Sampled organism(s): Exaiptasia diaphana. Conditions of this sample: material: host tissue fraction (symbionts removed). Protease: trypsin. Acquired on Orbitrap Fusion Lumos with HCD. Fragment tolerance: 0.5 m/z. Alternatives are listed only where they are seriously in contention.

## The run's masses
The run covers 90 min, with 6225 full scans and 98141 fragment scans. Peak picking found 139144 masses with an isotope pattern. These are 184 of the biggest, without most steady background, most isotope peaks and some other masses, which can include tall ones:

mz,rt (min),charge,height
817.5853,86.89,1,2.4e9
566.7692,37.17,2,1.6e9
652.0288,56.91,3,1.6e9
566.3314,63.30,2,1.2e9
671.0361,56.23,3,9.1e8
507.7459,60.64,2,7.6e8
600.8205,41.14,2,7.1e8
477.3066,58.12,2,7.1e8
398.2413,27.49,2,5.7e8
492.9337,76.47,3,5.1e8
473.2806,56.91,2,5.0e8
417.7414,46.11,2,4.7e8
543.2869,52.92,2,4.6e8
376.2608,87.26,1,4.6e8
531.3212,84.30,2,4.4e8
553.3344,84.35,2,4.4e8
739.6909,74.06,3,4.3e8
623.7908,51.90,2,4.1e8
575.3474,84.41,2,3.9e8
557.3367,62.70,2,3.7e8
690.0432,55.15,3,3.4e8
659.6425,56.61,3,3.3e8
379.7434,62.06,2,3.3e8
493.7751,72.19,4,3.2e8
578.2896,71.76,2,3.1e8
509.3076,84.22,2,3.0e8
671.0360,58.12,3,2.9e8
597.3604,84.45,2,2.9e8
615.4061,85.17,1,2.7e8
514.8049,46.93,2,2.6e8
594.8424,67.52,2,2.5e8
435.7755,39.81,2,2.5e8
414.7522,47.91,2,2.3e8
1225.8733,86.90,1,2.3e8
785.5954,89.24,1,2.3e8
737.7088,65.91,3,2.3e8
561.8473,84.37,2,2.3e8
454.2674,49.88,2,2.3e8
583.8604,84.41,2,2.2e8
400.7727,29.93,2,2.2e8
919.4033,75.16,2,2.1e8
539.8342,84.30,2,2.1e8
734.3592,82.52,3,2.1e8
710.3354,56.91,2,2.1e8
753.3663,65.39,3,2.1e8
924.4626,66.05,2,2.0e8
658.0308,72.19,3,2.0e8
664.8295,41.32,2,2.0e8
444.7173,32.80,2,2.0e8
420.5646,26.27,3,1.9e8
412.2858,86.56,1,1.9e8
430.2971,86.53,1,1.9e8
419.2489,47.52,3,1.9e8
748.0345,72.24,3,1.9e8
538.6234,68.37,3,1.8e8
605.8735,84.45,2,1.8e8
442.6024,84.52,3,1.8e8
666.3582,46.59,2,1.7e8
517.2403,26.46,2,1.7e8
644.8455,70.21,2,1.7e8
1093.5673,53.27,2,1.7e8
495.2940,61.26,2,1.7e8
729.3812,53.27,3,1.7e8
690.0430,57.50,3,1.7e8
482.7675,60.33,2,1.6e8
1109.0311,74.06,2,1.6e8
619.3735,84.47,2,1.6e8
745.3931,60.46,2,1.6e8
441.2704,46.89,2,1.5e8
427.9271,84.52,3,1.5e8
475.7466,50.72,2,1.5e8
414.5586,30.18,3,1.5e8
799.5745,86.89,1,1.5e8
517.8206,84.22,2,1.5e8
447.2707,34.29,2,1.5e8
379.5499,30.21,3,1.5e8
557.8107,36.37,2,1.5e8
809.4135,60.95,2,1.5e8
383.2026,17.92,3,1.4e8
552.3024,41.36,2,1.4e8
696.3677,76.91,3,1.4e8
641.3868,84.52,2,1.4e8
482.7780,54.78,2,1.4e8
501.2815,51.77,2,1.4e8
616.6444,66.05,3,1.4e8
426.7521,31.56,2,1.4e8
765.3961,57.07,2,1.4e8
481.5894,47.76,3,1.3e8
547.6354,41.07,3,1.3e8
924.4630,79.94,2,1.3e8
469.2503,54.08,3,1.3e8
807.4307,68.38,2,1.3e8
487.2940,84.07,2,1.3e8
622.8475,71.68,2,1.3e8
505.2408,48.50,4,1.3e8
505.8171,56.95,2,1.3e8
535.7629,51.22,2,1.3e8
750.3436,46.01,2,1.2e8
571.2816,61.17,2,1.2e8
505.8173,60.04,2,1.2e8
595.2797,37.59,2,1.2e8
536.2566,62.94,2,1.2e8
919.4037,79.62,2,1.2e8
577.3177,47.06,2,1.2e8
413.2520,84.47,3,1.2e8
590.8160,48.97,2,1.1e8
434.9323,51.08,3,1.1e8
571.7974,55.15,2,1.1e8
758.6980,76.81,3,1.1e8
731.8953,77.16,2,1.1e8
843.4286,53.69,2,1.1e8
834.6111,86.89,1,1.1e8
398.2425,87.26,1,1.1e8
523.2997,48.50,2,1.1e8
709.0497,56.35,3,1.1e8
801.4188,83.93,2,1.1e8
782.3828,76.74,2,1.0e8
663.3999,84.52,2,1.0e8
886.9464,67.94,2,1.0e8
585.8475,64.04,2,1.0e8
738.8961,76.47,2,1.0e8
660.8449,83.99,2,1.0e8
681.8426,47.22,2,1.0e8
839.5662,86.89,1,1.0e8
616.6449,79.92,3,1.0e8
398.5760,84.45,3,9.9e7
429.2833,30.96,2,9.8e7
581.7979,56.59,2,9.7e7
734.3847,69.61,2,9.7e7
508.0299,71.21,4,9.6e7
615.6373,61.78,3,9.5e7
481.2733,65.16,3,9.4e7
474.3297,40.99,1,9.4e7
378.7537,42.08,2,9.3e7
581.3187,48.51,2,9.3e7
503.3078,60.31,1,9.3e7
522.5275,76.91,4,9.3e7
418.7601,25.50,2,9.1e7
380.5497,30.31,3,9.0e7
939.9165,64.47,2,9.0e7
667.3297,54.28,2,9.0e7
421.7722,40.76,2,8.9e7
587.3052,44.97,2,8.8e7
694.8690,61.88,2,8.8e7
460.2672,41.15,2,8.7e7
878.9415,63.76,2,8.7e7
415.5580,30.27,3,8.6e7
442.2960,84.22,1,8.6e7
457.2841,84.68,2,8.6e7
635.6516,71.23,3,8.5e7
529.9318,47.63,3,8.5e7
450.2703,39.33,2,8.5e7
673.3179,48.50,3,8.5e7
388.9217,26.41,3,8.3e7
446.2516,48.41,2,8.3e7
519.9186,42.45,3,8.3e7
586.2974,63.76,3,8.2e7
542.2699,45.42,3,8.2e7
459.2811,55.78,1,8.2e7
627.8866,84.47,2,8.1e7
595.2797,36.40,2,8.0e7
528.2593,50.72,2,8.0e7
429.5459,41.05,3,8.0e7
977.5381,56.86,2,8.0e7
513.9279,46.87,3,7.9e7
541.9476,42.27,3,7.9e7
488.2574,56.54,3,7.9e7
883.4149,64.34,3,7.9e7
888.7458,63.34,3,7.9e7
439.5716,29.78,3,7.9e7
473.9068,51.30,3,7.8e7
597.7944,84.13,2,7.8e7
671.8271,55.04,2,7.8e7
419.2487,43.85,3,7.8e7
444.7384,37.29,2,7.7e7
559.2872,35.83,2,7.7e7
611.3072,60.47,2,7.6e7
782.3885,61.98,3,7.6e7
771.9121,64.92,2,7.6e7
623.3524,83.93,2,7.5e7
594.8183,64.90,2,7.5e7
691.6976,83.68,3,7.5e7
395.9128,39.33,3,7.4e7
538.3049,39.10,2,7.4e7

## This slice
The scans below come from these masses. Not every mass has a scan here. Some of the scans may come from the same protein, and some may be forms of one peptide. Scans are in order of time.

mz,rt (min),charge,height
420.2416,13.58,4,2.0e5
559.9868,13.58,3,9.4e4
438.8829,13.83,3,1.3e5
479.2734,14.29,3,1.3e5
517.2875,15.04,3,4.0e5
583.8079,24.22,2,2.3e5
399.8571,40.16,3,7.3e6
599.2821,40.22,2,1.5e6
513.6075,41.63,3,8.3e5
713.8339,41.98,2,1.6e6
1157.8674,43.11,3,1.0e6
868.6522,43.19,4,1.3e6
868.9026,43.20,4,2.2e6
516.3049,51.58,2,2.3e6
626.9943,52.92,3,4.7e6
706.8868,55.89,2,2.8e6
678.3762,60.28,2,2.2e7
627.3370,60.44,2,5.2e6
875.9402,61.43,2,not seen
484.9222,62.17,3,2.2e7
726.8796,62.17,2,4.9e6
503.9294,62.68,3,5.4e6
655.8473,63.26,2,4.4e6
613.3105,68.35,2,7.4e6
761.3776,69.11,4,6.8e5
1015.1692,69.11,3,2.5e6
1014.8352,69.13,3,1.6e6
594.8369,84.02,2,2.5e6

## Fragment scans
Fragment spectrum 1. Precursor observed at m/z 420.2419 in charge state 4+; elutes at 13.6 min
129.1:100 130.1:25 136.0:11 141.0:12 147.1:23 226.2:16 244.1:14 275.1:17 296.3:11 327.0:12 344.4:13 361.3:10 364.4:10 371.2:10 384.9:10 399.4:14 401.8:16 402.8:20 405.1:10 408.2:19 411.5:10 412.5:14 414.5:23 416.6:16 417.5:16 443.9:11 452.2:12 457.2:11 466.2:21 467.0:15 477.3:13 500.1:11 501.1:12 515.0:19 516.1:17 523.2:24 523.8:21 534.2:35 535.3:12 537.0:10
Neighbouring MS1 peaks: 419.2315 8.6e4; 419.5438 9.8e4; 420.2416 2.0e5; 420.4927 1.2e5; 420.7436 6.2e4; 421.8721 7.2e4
Likeliest peptide: NKKPHVQVNVGSDKK
Match probability: 0.99
Source protein: Uncharacterized protein (A0A913YB00)
What each peak is: y1 = 147.1, y2 = 275.1, y4 = 477.3, y5 = 534.2, b3 = 371.2, b7^2 = 416.6, b8^2 = 466.2, b9^2 = 523.2, y1-H2O = 129.1, y5 isotope = 535.3

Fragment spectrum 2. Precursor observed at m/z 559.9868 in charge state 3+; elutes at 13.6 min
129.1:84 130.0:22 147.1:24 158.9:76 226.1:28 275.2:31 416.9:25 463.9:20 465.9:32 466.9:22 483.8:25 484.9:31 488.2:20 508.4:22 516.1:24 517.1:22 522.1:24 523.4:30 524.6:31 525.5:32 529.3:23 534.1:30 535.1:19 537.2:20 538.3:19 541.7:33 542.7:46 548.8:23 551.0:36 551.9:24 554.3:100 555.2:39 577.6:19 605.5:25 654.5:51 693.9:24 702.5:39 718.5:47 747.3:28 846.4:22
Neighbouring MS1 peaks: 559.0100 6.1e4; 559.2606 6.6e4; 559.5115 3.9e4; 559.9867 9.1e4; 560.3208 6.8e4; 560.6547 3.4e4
Same neutral mass as scan 1, in a different charge state and at about the same time. Shared peaks include scan 1's b7^2, b9^2, y1, y2 and y5.
Likeliest peptide: NKKPHVQVNVGSDKK
Match probability: 0.99
Source protein: Uncharacterized protein (A0A913YB00)
What each peak is: y1 = 147.1, y2 = 275.2, y5 = 534.1, y7 = 747.3, y8 = 846.4, y9^2 = 488.2, y10^2 = 537.2, y12^2 = 654.5, y13^2 = 718.5, y14^3 = 522.1, b7^2 = 416.9, b9^2 = 523.4, b13^2 = 702.5, y1-H2O = 129.1, b2-NH3 = 226.1, precursor-H2O^3 = 554.3

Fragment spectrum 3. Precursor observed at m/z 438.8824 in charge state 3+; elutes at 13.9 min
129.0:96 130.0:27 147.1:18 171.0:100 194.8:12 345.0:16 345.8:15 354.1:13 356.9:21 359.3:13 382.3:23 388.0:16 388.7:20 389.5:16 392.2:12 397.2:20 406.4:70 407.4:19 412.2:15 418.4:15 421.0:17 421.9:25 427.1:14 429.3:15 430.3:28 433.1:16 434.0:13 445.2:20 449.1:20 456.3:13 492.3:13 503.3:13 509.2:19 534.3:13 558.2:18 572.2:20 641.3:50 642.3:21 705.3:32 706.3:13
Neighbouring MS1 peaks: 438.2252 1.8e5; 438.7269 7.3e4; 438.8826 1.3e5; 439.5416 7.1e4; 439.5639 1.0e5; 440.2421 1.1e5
Likeliest peptide: [Carbamidomethyl]-NHEASTDDLKK
Match probability: 0.70
Lower-ranked matches: NH[Carbamidomethyl]EASTDDLKK [0.10]; anything else [0.20]
Too few site-determining ions to place the modification firmly.
Source protein: Uncharacterized protein (A0A913YB00), if the peptide is right
What each peak is for the first candidate: y1 = 147.1, y3^2 = 194.8, y4 = 503.3, y10^2 = 572.2, b4 = 509.2, b7^2 = 406.4, y1-H2O = 129.0, b3-NH3 = 421.0, precursor-H2O^3 = 433.1

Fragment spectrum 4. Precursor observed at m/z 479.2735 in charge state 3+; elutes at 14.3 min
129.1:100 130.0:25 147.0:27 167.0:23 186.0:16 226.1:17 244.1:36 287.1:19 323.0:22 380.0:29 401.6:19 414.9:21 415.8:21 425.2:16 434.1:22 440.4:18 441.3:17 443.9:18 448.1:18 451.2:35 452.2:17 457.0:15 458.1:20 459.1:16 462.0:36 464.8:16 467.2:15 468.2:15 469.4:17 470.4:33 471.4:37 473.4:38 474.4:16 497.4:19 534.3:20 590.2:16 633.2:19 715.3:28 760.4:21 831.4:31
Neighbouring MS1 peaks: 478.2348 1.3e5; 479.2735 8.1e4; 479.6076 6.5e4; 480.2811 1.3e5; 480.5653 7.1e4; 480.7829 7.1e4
Likeliest peptide: KPHVQVNVGSDKK
Match probability: 0.98
Source protein: Uncharacterized protein (A0A913YB00)
What each peak is: y1 = 147.0, y5 = 534.3, y6 = 633.2, b2 = 226.1, b4 = 462.0, b5 = 590.2, y1-H2O = 129.1, b9-H2O^2 = 471.4, a4 = 434.1, precursor-H2O^3 = 473.4

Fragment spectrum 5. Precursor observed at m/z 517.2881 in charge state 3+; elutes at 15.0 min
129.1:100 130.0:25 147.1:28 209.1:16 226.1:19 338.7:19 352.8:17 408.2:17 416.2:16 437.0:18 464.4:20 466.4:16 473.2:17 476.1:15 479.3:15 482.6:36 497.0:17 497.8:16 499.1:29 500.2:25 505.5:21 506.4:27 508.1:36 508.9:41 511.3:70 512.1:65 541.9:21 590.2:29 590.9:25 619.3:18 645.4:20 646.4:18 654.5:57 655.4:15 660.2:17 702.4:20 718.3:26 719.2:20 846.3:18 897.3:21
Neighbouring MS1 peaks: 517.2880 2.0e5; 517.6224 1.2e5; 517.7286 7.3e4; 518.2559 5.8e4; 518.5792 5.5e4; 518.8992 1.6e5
Relative to scan 1, the neutral mass is about 128.10 Da lighter. The peaks in common include that scan's b8^2 and y1. Shifted by that mass, divided by the ion's charge: that scan's b7^2 to 352.8 (b6^2 here).
Likeliest peptide: NKKPHVQVNVGSDK
Match probability: 0.99
Source protein: Uncharacterized protein (A0A913YB00)
What each peak is: y1 = 147.1, y5 = 505.5, y6 = 619.3, y8 = 846.3, y9^2 = 473.2, y10^2 = 541.9, y11^2 = 590.2, y12^2 = 654.5, b6^2 = 352.8, b8^2 = 466.4, b13^2 = 702.4, y1-H2O = 129.1, y9-H2O^2 = 464.4, b2-NH3 = 226.1, y7 or y13^2 = 718.3, precursor-H2O^3 = 511.3

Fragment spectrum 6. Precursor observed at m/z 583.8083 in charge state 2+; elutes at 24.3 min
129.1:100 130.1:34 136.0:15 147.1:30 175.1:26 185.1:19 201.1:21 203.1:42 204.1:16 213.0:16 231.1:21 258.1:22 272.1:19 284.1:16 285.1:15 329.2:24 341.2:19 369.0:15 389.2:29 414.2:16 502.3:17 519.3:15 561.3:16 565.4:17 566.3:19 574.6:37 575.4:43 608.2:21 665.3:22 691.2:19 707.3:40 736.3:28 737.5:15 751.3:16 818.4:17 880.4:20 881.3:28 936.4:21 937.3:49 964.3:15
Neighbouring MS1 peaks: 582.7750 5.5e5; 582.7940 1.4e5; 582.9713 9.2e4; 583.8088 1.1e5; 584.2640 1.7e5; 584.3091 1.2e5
Likeliest peptide: ETAEAYLGK[Carbamidomethyl]K
Match probability: 0.70
Lower-ranked matches: anything else [0.30]
Source protein: Uncharacterized protein (A0A913YB00), if the peptide is right
What each peak is: y1 = 147.1, y3 = 389.2, y6 = 736.3, y6^2 = 369.0, y8 = 936.4, y9^2 = 519.3, b2 = 231.1, y1-H2O = 129.1, b2-H2O = 213.0, b3-H2O = 284.1, a2 = 203.1, y4 or b5 = 502.3, y5 or b6 = 665.3, precursor-H2O^2 = 574.6, imm. Y = 136.0, y6 isotope = 737.5

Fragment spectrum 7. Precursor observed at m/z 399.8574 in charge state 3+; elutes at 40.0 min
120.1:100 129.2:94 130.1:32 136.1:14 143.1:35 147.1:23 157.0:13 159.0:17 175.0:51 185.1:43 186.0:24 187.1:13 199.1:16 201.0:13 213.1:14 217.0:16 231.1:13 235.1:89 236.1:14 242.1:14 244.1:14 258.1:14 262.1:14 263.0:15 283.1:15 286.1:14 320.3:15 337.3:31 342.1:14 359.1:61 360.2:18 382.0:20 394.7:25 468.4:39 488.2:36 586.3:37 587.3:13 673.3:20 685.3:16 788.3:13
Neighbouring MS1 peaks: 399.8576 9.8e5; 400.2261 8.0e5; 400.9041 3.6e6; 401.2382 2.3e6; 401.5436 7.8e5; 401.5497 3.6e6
Likeliest peptide: DFFDGKEPSR
Match probability: 0.99
Source protein: Uncharacterized protein (A0A913YB00)
What each peak is: y1 = 175.0, y2 = 262.1, y3 = 359.1, y4 = 488.2, y6 = 673.3, y6^2 = 337.3, y7 = 788.3, y7^2 = 394.7, y8^2 = 468.4, b2 = 263.0, y1-H2O = 157.0, y2-H2O = 244.1, y3-NH3 = 342.1, a2 = 235.1, imm. F = 120.1, y3 isotope = 360.2

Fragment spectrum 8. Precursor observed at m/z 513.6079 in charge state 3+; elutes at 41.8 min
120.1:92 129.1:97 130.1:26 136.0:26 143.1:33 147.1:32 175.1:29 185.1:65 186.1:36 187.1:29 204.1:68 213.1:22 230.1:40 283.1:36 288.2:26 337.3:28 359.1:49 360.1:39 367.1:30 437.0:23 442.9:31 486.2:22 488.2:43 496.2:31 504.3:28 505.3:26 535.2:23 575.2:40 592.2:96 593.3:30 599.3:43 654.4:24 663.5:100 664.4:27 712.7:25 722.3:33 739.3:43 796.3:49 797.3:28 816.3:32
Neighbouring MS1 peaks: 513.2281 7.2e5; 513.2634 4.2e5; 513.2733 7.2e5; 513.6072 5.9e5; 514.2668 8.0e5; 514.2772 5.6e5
Likeliest peptide: LVKDFFDGKEPSR selected as M+1
Match probability: 0.99
Source protein: Uncharacterized protein (A0A913YB00)
What each peak is: y1 = 175.1, y3 = 359.1, y4 = 488.2, y6^2 = 337.3, y10^2 = 599.3, y11^2 = 663.5, y11^3 = 442.9, y12^2 = 712.7, b2 = 213.1, y11-H2O^2 = 654.4, a2 = 185.1, b6-NH3^2 or b6-H2O^2 = 367.1, imm. F = 120.1

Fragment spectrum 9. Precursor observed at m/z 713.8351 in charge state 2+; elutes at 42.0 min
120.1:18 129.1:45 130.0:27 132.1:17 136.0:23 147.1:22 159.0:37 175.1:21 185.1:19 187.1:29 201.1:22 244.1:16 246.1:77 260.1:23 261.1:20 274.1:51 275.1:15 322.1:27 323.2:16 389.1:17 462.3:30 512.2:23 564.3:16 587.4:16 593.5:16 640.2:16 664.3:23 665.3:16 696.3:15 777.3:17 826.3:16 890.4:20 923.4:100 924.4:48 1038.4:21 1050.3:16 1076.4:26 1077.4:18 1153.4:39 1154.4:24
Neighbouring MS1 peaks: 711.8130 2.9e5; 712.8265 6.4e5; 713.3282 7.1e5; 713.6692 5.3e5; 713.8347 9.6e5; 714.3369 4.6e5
Likeliest peptide: SWDDPSVQHDLK
Match probability: 0.99
Source protein: Uncharacterized protein (A0A913YB00)
What each peak is: y1 = 147.1, y2 = 260.1, y4 = 512.2, y5 = 640.2, y7 = 826.3, y8 = 923.4, y8^2 = 462.3, y9 = 1038.4, y10 = 1153.4, b2 = 274.1, b3 = 389.1, y1-H2O = 129.1, a2 = 246.1, imm. W = 159.0, y8 isotope = 924.4, y10 isotope = 1154.4

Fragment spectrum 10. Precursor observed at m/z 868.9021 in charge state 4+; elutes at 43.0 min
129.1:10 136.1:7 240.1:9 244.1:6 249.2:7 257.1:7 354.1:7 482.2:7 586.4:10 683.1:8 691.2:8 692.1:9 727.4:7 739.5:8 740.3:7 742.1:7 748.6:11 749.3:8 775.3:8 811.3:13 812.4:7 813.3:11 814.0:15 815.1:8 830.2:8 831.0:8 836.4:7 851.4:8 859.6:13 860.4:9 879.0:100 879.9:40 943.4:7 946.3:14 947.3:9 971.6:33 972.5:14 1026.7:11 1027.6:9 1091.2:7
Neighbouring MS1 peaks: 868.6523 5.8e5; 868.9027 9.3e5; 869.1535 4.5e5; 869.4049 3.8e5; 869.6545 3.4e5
Likeliest peptide: LYQGAGGQQGGEQQQGGAPPTEEEKPTEDKDEL selected as M+1
Match probability: 0.60
Lower-ranked matches: anything else [0.40]
Source protein: Uncharacterized protein (A0A913YB00), if the peptide is right
What each peak is: y8 = 946.3, y15^2 = 879.0, y18^2 = 971.6, b8 = 775.3, y19-H2O^2 = 1026.7, b17-H2O^2 = 814.0, a2 = 249.2, imm. Y = 136.1, y8 isotope = 947.3

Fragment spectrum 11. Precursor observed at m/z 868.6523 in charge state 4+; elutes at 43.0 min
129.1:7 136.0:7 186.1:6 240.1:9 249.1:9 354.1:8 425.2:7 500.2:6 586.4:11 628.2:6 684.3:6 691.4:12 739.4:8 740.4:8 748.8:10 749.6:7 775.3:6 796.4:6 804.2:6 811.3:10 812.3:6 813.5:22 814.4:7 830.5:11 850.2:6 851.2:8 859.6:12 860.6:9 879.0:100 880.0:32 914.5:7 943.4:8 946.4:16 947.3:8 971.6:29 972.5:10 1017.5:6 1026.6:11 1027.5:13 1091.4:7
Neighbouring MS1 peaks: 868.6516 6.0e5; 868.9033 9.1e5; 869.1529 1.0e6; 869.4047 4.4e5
Likeliest peptide: LYQGAGGQQGGEQQQGGAPPTEEEKPTEDKDEL
Match probability: 0.90
Source protein: Uncharacterized protein (A0A913YB00)
What each peak is: y7^2 = 425.2, y8 = 946.4, y14^2 = 830.5, y15^2 = 879.0, y16^2 = 914.5, y18^2 = 971.6, b8 = 775.3, b11 = 1017.5, y19-H2O^2 = 1026.6, y24-H2O^3 = 851.2, a2 = 249.1, b10-NH3 or y17^2 = 943.4, imm. Y = 136.0, y8 isotope = 947.3

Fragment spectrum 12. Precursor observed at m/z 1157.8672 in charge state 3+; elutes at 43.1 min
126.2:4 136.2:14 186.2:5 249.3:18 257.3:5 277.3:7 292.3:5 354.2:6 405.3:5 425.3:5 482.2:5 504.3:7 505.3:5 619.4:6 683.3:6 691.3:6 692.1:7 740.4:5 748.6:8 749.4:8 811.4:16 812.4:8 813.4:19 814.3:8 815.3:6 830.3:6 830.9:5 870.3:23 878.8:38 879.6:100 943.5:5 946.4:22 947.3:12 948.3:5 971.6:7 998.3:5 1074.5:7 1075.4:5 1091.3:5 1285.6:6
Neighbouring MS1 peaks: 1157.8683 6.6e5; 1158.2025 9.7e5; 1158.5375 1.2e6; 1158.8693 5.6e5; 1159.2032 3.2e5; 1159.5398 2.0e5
Same neutral mass as scan 11, in a different charge state and at about the same time. The peaks in common include that scan's y7^2, y8, y15^2 and y18^2.
Likeliest peptide: LYQGAGGQQGGEQQQGGAPPTEEEKPTEDKDEL
Match probability: 0.90
Source protein: Uncharacterized protein (A0A913YB00)
What each peak is: y4 = 504.3, y5 = 619.4, y7^2 = 425.3, y8 = 946.4, y9 = 1074.5, y15^2 = 878.8, y18^2 = 971.6, b2 = 277.3, b3 = 405.3, a2 = 249.3, y22-H2O^3 or y22-NH3^3 = 813.4, imm. Y = 136.2, y8 isotope = 947.3, y9 isotope = 1075.4

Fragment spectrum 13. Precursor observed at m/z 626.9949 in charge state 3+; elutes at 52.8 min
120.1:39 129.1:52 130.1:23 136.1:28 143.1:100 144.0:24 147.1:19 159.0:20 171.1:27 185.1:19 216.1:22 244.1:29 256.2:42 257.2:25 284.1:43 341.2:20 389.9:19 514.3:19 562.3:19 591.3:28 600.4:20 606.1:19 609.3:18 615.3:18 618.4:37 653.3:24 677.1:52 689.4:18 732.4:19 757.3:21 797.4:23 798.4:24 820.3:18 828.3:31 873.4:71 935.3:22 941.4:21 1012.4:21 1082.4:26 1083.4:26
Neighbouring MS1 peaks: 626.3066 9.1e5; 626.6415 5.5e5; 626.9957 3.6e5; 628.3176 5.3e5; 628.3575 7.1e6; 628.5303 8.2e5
Likeliest peptide: [Carbamidomethyl]-IINEPTAAAIAYGM[Oxidation]DKK
Match probability: 0.85
Lower-ranked matches: anything else [0.15]
Source protein: Uncharacterized protein (A0A913YB00)
What each peak is: y1 = 147.1, y6 = 757.3, y7 = 828.3, y8 = 941.4, y9 = 1012.4, y10 = 1083.4, y13^2 = 677.1, y15^2 = 798.4, b1 = 171.1, b2 = 284.1, b11^2 = 562.3, y1-H2O = 129.1, y14-H2O^2 = 732.4, a1 = 143.1, a2 = 256.2, imm. Y = 136.1

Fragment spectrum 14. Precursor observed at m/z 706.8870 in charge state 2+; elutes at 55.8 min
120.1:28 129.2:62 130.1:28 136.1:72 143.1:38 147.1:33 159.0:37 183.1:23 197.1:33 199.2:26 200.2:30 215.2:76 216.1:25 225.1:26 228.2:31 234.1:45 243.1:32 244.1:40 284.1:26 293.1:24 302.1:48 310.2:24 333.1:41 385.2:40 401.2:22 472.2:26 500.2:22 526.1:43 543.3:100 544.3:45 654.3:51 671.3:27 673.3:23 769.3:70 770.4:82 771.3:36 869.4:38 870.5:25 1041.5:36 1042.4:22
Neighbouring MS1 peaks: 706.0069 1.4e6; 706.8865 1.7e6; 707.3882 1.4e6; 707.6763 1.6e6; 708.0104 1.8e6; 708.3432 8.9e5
Likeliest peptide: ELED[Carbamidomethyl]VVQPIVSK
Match probability: 0.80
Lower-ranked matches: ELE[Carbamidomethyl]DVVQPIVSK [0.10]
Too few site-determining ions to place the modification firmly.
Source protein: Uncharacterized protein (A0A913YB00)
What each peak is for the first candidate: y1 = 147.1, y2 = 234.1, y3 = 333.1, y5 = 543.3, y6 = 671.3, y7 = 770.4, y8 = 869.4, y9 = 1041.5, b2 = 243.1, y1-H2O = 129.2, b2-H2O = 225.1, b4-H2O = 526.1, a2 = 215.2, y7 isotope = 771.3, y9 isotope = 1042.4

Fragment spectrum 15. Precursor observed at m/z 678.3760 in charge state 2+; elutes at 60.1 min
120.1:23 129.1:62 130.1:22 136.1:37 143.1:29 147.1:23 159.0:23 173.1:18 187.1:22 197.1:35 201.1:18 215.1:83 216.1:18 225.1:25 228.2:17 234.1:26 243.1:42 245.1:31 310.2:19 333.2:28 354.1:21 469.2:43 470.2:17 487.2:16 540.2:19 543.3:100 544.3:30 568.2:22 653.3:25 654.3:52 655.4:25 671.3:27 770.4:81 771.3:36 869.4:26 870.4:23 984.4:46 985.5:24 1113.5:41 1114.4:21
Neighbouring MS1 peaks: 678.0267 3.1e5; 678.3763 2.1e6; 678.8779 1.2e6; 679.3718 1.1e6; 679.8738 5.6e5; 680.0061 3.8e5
Likeliest peptide: ELEDVVQPIVSK
Match probability: 0.99
Source protein: Uncharacterized protein (A0A913YB00)
What each peak is: y1 = 147.1, y2 = 234.1, y3 = 333.2, y5 = 543.3, y6 = 671.3, y7 = 770.4, y8 = 869.4, y9 = 984.4, y10 = 1113.5, b2 = 243.1, b4 = 487.2, y6-H2O = 653.3, y6-NH3 = 654.3, b2-H2O = 225.1, b3-H2O = 354.1, b4-H2O = 469.2, b5-H2O = 568.2, a2 = 215.1, b4-H2O isotope = 470.2, y5 isotope = 544.3, y6-NH3 isotope = 655.4, y7 isotope = 771.3, y9 isotope = 985.5, y10 isotope = 1114.4

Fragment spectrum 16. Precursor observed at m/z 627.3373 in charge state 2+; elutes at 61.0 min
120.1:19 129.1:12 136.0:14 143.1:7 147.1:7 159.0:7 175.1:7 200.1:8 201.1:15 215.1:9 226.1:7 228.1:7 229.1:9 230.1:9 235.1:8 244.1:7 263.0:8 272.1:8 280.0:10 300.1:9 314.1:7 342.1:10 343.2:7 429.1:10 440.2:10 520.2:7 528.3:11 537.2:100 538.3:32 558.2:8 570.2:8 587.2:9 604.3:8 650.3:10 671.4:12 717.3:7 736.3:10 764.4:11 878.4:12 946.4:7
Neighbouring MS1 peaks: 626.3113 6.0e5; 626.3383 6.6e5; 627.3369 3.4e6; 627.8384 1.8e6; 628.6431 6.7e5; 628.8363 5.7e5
Likeliest peptide: FDLNNIPPAPR
Match probability: 0.99
Source protein: Uncharacterized protein (A0A913YB00)
What each peak is: y1 = 175.1, y2 = 272.1, y3 = 343.2, y4 = 440.2, y5 = 537.2, y6 = 650.3, y7 = 764.4, y8 = 878.4, b2 = 263.0, b5 = 604.3, b6 = 717.3, y5-NH3 = 520.2, b5-NH3 = 587.2, a2 = 235.1, y5 isotope = 538.3

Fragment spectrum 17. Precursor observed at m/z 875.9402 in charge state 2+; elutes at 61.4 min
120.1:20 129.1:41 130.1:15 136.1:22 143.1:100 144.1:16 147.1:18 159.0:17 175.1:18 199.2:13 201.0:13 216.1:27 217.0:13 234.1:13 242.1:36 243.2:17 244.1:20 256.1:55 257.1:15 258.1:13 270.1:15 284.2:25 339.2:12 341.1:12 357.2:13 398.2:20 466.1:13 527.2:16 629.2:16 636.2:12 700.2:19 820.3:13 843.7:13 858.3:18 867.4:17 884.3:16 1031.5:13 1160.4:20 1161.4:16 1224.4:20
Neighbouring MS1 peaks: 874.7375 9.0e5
Compared with scan 13, this peptide measures about 128.10 Da lighter. Recurring here: that scan's b2 and y1. Shifted by that mass: that scan's y6 to 629.2 (y5 here), y7 to 700.2 (y6 here), y9 to 884.3 (y8 here).
Likeliest peptide: [Carbamidomethyl]-IINEPTAAAIAYGM[Oxidation]DK
Match probability: 0.70
Lower-ranked matches: anything else [0.30]
Source protein: Uncharacterized protein (A0A913YB00), if the peptide is right
What each peak is: y1 = 147.1, y4 = 466.1, y5 = 629.2, y6 = 700.2, y8 = 884.3, y12 = 1224.4, b2 = 284.2, b3 = 398.2, b4 = 527.2, y1-H2O = 129.1, y2-H2O = 244.1, a1 = 143.1, a2 = 256.1, imm. Y = 136.1

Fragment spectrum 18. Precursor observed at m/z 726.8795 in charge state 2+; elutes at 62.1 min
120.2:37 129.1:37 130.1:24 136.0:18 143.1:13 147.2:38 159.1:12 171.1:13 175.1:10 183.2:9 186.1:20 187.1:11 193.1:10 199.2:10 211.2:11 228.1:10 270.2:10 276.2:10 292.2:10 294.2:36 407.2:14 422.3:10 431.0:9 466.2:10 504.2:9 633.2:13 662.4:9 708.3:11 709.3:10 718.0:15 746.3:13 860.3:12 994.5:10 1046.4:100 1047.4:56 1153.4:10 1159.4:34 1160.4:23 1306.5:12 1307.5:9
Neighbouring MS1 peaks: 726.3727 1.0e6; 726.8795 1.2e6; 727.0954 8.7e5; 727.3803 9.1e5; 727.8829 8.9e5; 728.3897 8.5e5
Likeliest peptide: ARFEELNADLFK
Match probability: 0.99
Source protein: Uncharacterized protein (A0A913YB00)
What each peak is: y1 = 147.2, y2 = 294.2, y3 = 407.2, b2 = 228.1, b4 = 504.2, b5 = 633.2, b6 = 746.3, b7 = 860.3, b9 = 1046.4, b10 = 1159.4, b11 = 1306.5, y1-H2O = 129.1, y2-H2O = 276.2, b8^2 or y8-H2O^2 = 466.2, precursor-H2O^2 = 718.0, imm. F = 120.2, b9 isotope = 1047.4, b10 isotope = 1160.4, b11 isotope = 1307.5

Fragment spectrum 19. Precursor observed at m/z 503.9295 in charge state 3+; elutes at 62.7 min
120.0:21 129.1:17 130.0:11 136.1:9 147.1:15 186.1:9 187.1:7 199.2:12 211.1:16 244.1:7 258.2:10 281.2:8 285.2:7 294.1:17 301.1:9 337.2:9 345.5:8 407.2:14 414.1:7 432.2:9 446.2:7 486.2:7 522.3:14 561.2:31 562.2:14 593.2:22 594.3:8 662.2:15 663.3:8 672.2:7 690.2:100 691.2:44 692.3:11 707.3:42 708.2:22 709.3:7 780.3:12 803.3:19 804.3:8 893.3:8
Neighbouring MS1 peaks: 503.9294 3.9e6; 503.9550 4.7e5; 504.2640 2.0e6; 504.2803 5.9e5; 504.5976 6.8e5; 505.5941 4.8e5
Against scan 18, the neutral mass is about 57.02 Da heavier. Recurring here: scan 18's y1, y2 and y3. Moved by the same mass: scan 18's b2 to 285.2, b4 to 561.2, b5 to 690.2, b6 to 803.3.
Likeliest peptide: [Carbamidomethyl]-ARFEELNADLFK
Match probability: 0.55
Lower-ranked matches: ARFE[Carbamidomethyl]ELNADLFK [0.20]; anything else [0.25]
Too few site-determining ions to place the modification firmly.
Source protein: Uncharacterized protein (A0A913YB00), if the peptide is right
What each peak is for the first candidate: y1 = 147.1, y2 = 294.1, y3 = 407.2, y4 = 522.3, y5 = 593.2, y6 = 707.3, b2 = 285.2, b3 = 432.2, b4 = 561.2, b4^2 = 281.2, b5 = 690.2, b6 = 803.3, b3-H2O = 414.1, b5-H2O = 672.2, b1 or y1-H2O = 129.1, imm. F = 120.0, b4 isotope = 562.2, y5 isotope = 594.3, b5 isotope = 691.2, y6 isotope = 708.2, b6 isotope = 804.3

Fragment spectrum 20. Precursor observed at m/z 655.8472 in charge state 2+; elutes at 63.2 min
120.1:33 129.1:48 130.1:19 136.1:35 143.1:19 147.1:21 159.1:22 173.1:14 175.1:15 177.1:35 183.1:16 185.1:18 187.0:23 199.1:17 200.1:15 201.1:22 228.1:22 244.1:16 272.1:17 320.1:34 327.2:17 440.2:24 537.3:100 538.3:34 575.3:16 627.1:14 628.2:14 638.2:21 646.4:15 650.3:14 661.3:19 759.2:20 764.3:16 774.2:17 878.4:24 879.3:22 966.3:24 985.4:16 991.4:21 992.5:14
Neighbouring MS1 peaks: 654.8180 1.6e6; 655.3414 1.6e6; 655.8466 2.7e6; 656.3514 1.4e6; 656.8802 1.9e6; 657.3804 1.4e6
Against scan 16, this peptide measures about 57.02 Da heavier. The peaks in common include that scan's y1, y2, y4, y5, y6, y7 and y8. Shifted by that mass: scan 16's b2 to 320.1, b5 to 661.3, b6 to 774.2.
Likeliest peptide: [Carbamidomethyl]-FDLNNIPPAPR
Match probability: 0.55
Lower-ranked matches: FD[Carbamidomethyl]LNNIPPAPR [0.20]; anything else [0.25]
Too few site-determining ions to place the modification firmly.
Source protein: Uncharacterized protein (A0A913YB00), if the peptide is right
What each peak is for the first candidate: y1 = 175.1, y2 = 272.1, y4 = 440.2, y5 = 537.3, y6 = 650.3, y7 = 764.3, y8 = 878.4, y9 = 991.4, b2 = 320.1, b5 = 661.3, b6 = 774.2, a1 = 177.1, imm. F = 120.1, y5 isotope = 538.3, y9 isotope = 992.5

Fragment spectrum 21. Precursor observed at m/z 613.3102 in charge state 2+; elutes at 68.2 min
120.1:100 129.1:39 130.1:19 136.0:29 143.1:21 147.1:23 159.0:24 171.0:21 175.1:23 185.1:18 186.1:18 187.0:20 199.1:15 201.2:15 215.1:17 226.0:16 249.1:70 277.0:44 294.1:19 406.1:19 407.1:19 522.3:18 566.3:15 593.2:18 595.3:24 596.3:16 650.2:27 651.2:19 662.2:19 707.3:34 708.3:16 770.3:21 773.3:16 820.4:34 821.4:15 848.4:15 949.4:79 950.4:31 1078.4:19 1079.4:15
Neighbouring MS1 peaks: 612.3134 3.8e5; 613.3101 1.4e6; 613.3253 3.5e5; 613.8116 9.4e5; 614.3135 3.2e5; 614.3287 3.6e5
Compared with scan 18, this peptide measures about 227.14 Da lighter. Shared peaks include that scan's y1, y2 and y3. Moved by the same mass: scan 18's b4 to 277.0 (b2 here), b5 to 406.1 (b3 here).
Likeliest peptide: FEELNADLFK
Match probability: 0.99
Source protein: Uncharacterized protein (A0A913YB00)
What each peak is: y1 = 147.1, y2 = 294.1, y3 = 407.1, y4 = 522.3, y5 = 593.2, y6 = 707.3, y7 = 820.4, y8 = 949.4, y9 = 1078.4, b2 = 277.0, b3 = 406.1, y1-H2O = 129.1, a2 = 249.1, y6 isotope = 708.3, y7 isotope = 821.4, y8 isotope = 950.4

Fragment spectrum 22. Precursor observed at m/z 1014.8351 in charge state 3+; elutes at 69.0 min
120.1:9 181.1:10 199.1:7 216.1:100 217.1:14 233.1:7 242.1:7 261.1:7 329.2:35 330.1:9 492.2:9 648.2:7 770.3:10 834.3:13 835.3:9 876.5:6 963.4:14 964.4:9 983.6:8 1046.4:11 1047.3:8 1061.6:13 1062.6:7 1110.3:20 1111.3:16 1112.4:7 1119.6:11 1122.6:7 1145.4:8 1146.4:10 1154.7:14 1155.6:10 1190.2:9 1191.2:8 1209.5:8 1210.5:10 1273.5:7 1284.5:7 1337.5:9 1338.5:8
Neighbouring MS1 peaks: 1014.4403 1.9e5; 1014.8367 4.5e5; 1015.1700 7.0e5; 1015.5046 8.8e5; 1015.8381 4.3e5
Likeliest peptide: SQIFSTAADNQQTVTIQVFEGERPM[Oxidation]TK
Match probability: 0.99
Source protein: Uncharacterized protein (A0A913YB00)
What each peak is: y4 = 492.2, y5 = 648.2, y7 = 834.3, y8 = 963.4, y9 = 1110.3, y10 = 1209.5, y11 = 1337.5, y15^2 = 876.5, y18^2 = 1061.6, y20^2 = 1154.7, y20^3 = 770.3, y21^2 = 1190.2, y23^2 = 1284.5, b2 = 216.1, b3 = 329.2, b2-NH3 = 199.1, b11-NH3 = 1146.4, b12-H2O = 1273.5, b11-H2O or y20-H2O^2 = 1145.4, imm. F = 120.1, y7 isotope = 835.3, y8 isotope = 964.4, y9 isotope = 1111.3, y11 isotope = 1338.5

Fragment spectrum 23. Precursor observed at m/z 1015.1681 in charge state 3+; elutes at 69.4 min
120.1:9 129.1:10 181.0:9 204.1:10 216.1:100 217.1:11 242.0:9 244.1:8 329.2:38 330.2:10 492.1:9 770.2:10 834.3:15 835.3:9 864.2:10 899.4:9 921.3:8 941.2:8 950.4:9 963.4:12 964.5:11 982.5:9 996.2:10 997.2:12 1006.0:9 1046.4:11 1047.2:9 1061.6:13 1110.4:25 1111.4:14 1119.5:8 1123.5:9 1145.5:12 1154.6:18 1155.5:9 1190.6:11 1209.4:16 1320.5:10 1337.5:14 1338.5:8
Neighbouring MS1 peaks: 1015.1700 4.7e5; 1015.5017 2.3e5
Likeliest peptide: SQIFSTAADNQQTVTIQVFEGERPM[Oxidation]TK selected as M+1
Match probability: 0.90
Source protein: Uncharacterized protein (A0A913YB00)
What each peak is: y4 = 492.1, y7 = 834.3, y8 = 963.4, y9 = 1110.4, y10 = 1209.4, y11 = 1337.5, y18^2 = 1061.6, y19^2 = 1119.5, y20^2 = 1154.6, y20^3 = 770.2, b2 = 216.1, b3 = 329.2, b9 = 921.3, y1-H2O = 129.1, y11-NH3 = 1320.5, y20-H2O^2 or b11-H2O = 1145.5, imm. F = 120.1, y7 isotope = 835.3, y9 isotope = 1111.4, y11 isotope = 1338.5

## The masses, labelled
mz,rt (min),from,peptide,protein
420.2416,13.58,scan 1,NKKPHVQVNVGSDKK,Uncharacterized protein (A0A913YB00)
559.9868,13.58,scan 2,NKKPHVQVNVGSDKK,Uncharacterized protein (A0A913YB00)
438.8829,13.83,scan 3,[Carbamidomethyl]-NHEASTDDLKK (uncertain),"Uncharacterized protein (A0A913YB00), if the peptide is right"
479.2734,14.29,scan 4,KPHVQVNVGSDKK,Uncharacterized protein (A0A913YB00)
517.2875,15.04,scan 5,NKKPHVQVNVGSDK,Uncharacterized protein (A0A913YB00)
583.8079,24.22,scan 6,ETAEAYLGK[Carbamidomethyl]K (uncertain),"Uncharacterized protein (A0A913YB00), if the peptide is right"
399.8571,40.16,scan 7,DFFDGKEPSR,Uncharacterized protein (A0A913YB00)
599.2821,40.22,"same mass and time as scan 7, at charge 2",DFFDGKEPSR,Uncharacterized protein (A0A913YB00)
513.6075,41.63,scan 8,LVKDFFDGKEPSR selected as M+1,Uncharacterized protein (A0A913YB00)
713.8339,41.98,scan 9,SWDDPSVQHDLK,Uncharacterized protein (A0A913YB00)
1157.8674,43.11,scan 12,LYQGAGGQQGGEQQQGGAPPTEEEKPTEDKDEL,Uncharacterized protein (A0A913YB00)
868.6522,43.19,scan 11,LYQGAGGQQGGEQQQGGAPPTEEEKPTEDKDEL,Uncharacterized protein (A0A913YB00)
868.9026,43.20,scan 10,LYQGAGGQQGGEQQQGGAPPTEEEKPTEDKDEL selected as M+1 (uncertain),"Uncharacterized protein (A0A913YB00), if the peptide is right"
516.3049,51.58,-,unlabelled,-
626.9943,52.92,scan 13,[Carbamidomethyl]-IINEPTAAAIAYGM[Oxidation]DKK,Uncharacterized protein (A0A913YB00)
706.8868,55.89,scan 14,ELED[Carbamidomethyl]VVQPIVSK (site uncertain),Uncharacterized protein (A0A913YB00)
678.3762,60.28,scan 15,ELEDVVQPIVSK,Uncharacterized protein (A0A913YB00)
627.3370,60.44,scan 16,FDLNNIPPAPR,Uncharacterized protein (A0A913YB00)
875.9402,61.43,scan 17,[Carbamidomethyl]-IINEPTAAAIAYGM[Oxidation]DK (uncertain),"Uncharacterized protein (A0A913YB00), if the peptide is right"
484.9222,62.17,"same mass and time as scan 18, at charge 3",ARFEELNADLFK,Uncharacterized protein (A0A913YB00)
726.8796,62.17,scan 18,ARFEELNADLFK,Uncharacterized protein (A0A913YB00)
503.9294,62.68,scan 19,[Carbamidomethyl]-ARFEELNADLFK (uncertain),"Uncharacterized protein (A0A913YB00), if the peptide is right"
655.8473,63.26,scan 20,[Carbamidomethyl]-FDLNNIPPAPR (uncertain),"Uncharacterized protein (A0A913YB00), if the peptide is right"
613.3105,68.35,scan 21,FEELNADLFK,Uncharacterized protein (A0A913YB00)
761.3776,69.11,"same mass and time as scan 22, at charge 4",SQIFSTAADNQQTVTIQVFEGERPM[Oxidation]TK,Uncharacterized protein (A0A913YB00)
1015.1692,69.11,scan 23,SQIFSTAADNQQTVTIQVFEGERPM[Oxidation]TK selected as M+1,Uncharacterized protein (A0A913YB00)
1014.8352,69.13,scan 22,SQIFSTAADNQQTVTIQVFEGERPM[Oxidation]TK,Uncharacterized protein (A0A913YB00)
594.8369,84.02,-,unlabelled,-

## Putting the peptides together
- Scans 1, 2, 4, 5, 7, 8, 9, 11, 12, 13, 14, 15, 16, 18, 21, 22 and 23: 13 peptides of Uncharacterized protein (A0A913YB00). These scans cover residues 113-124, 134-148, 208-224, 335-346, 384-396, 458-484, 492-502 and 632-676 of its 676 residues. Scans 3, 6, 10, 17, 19 and 20 may belong here too.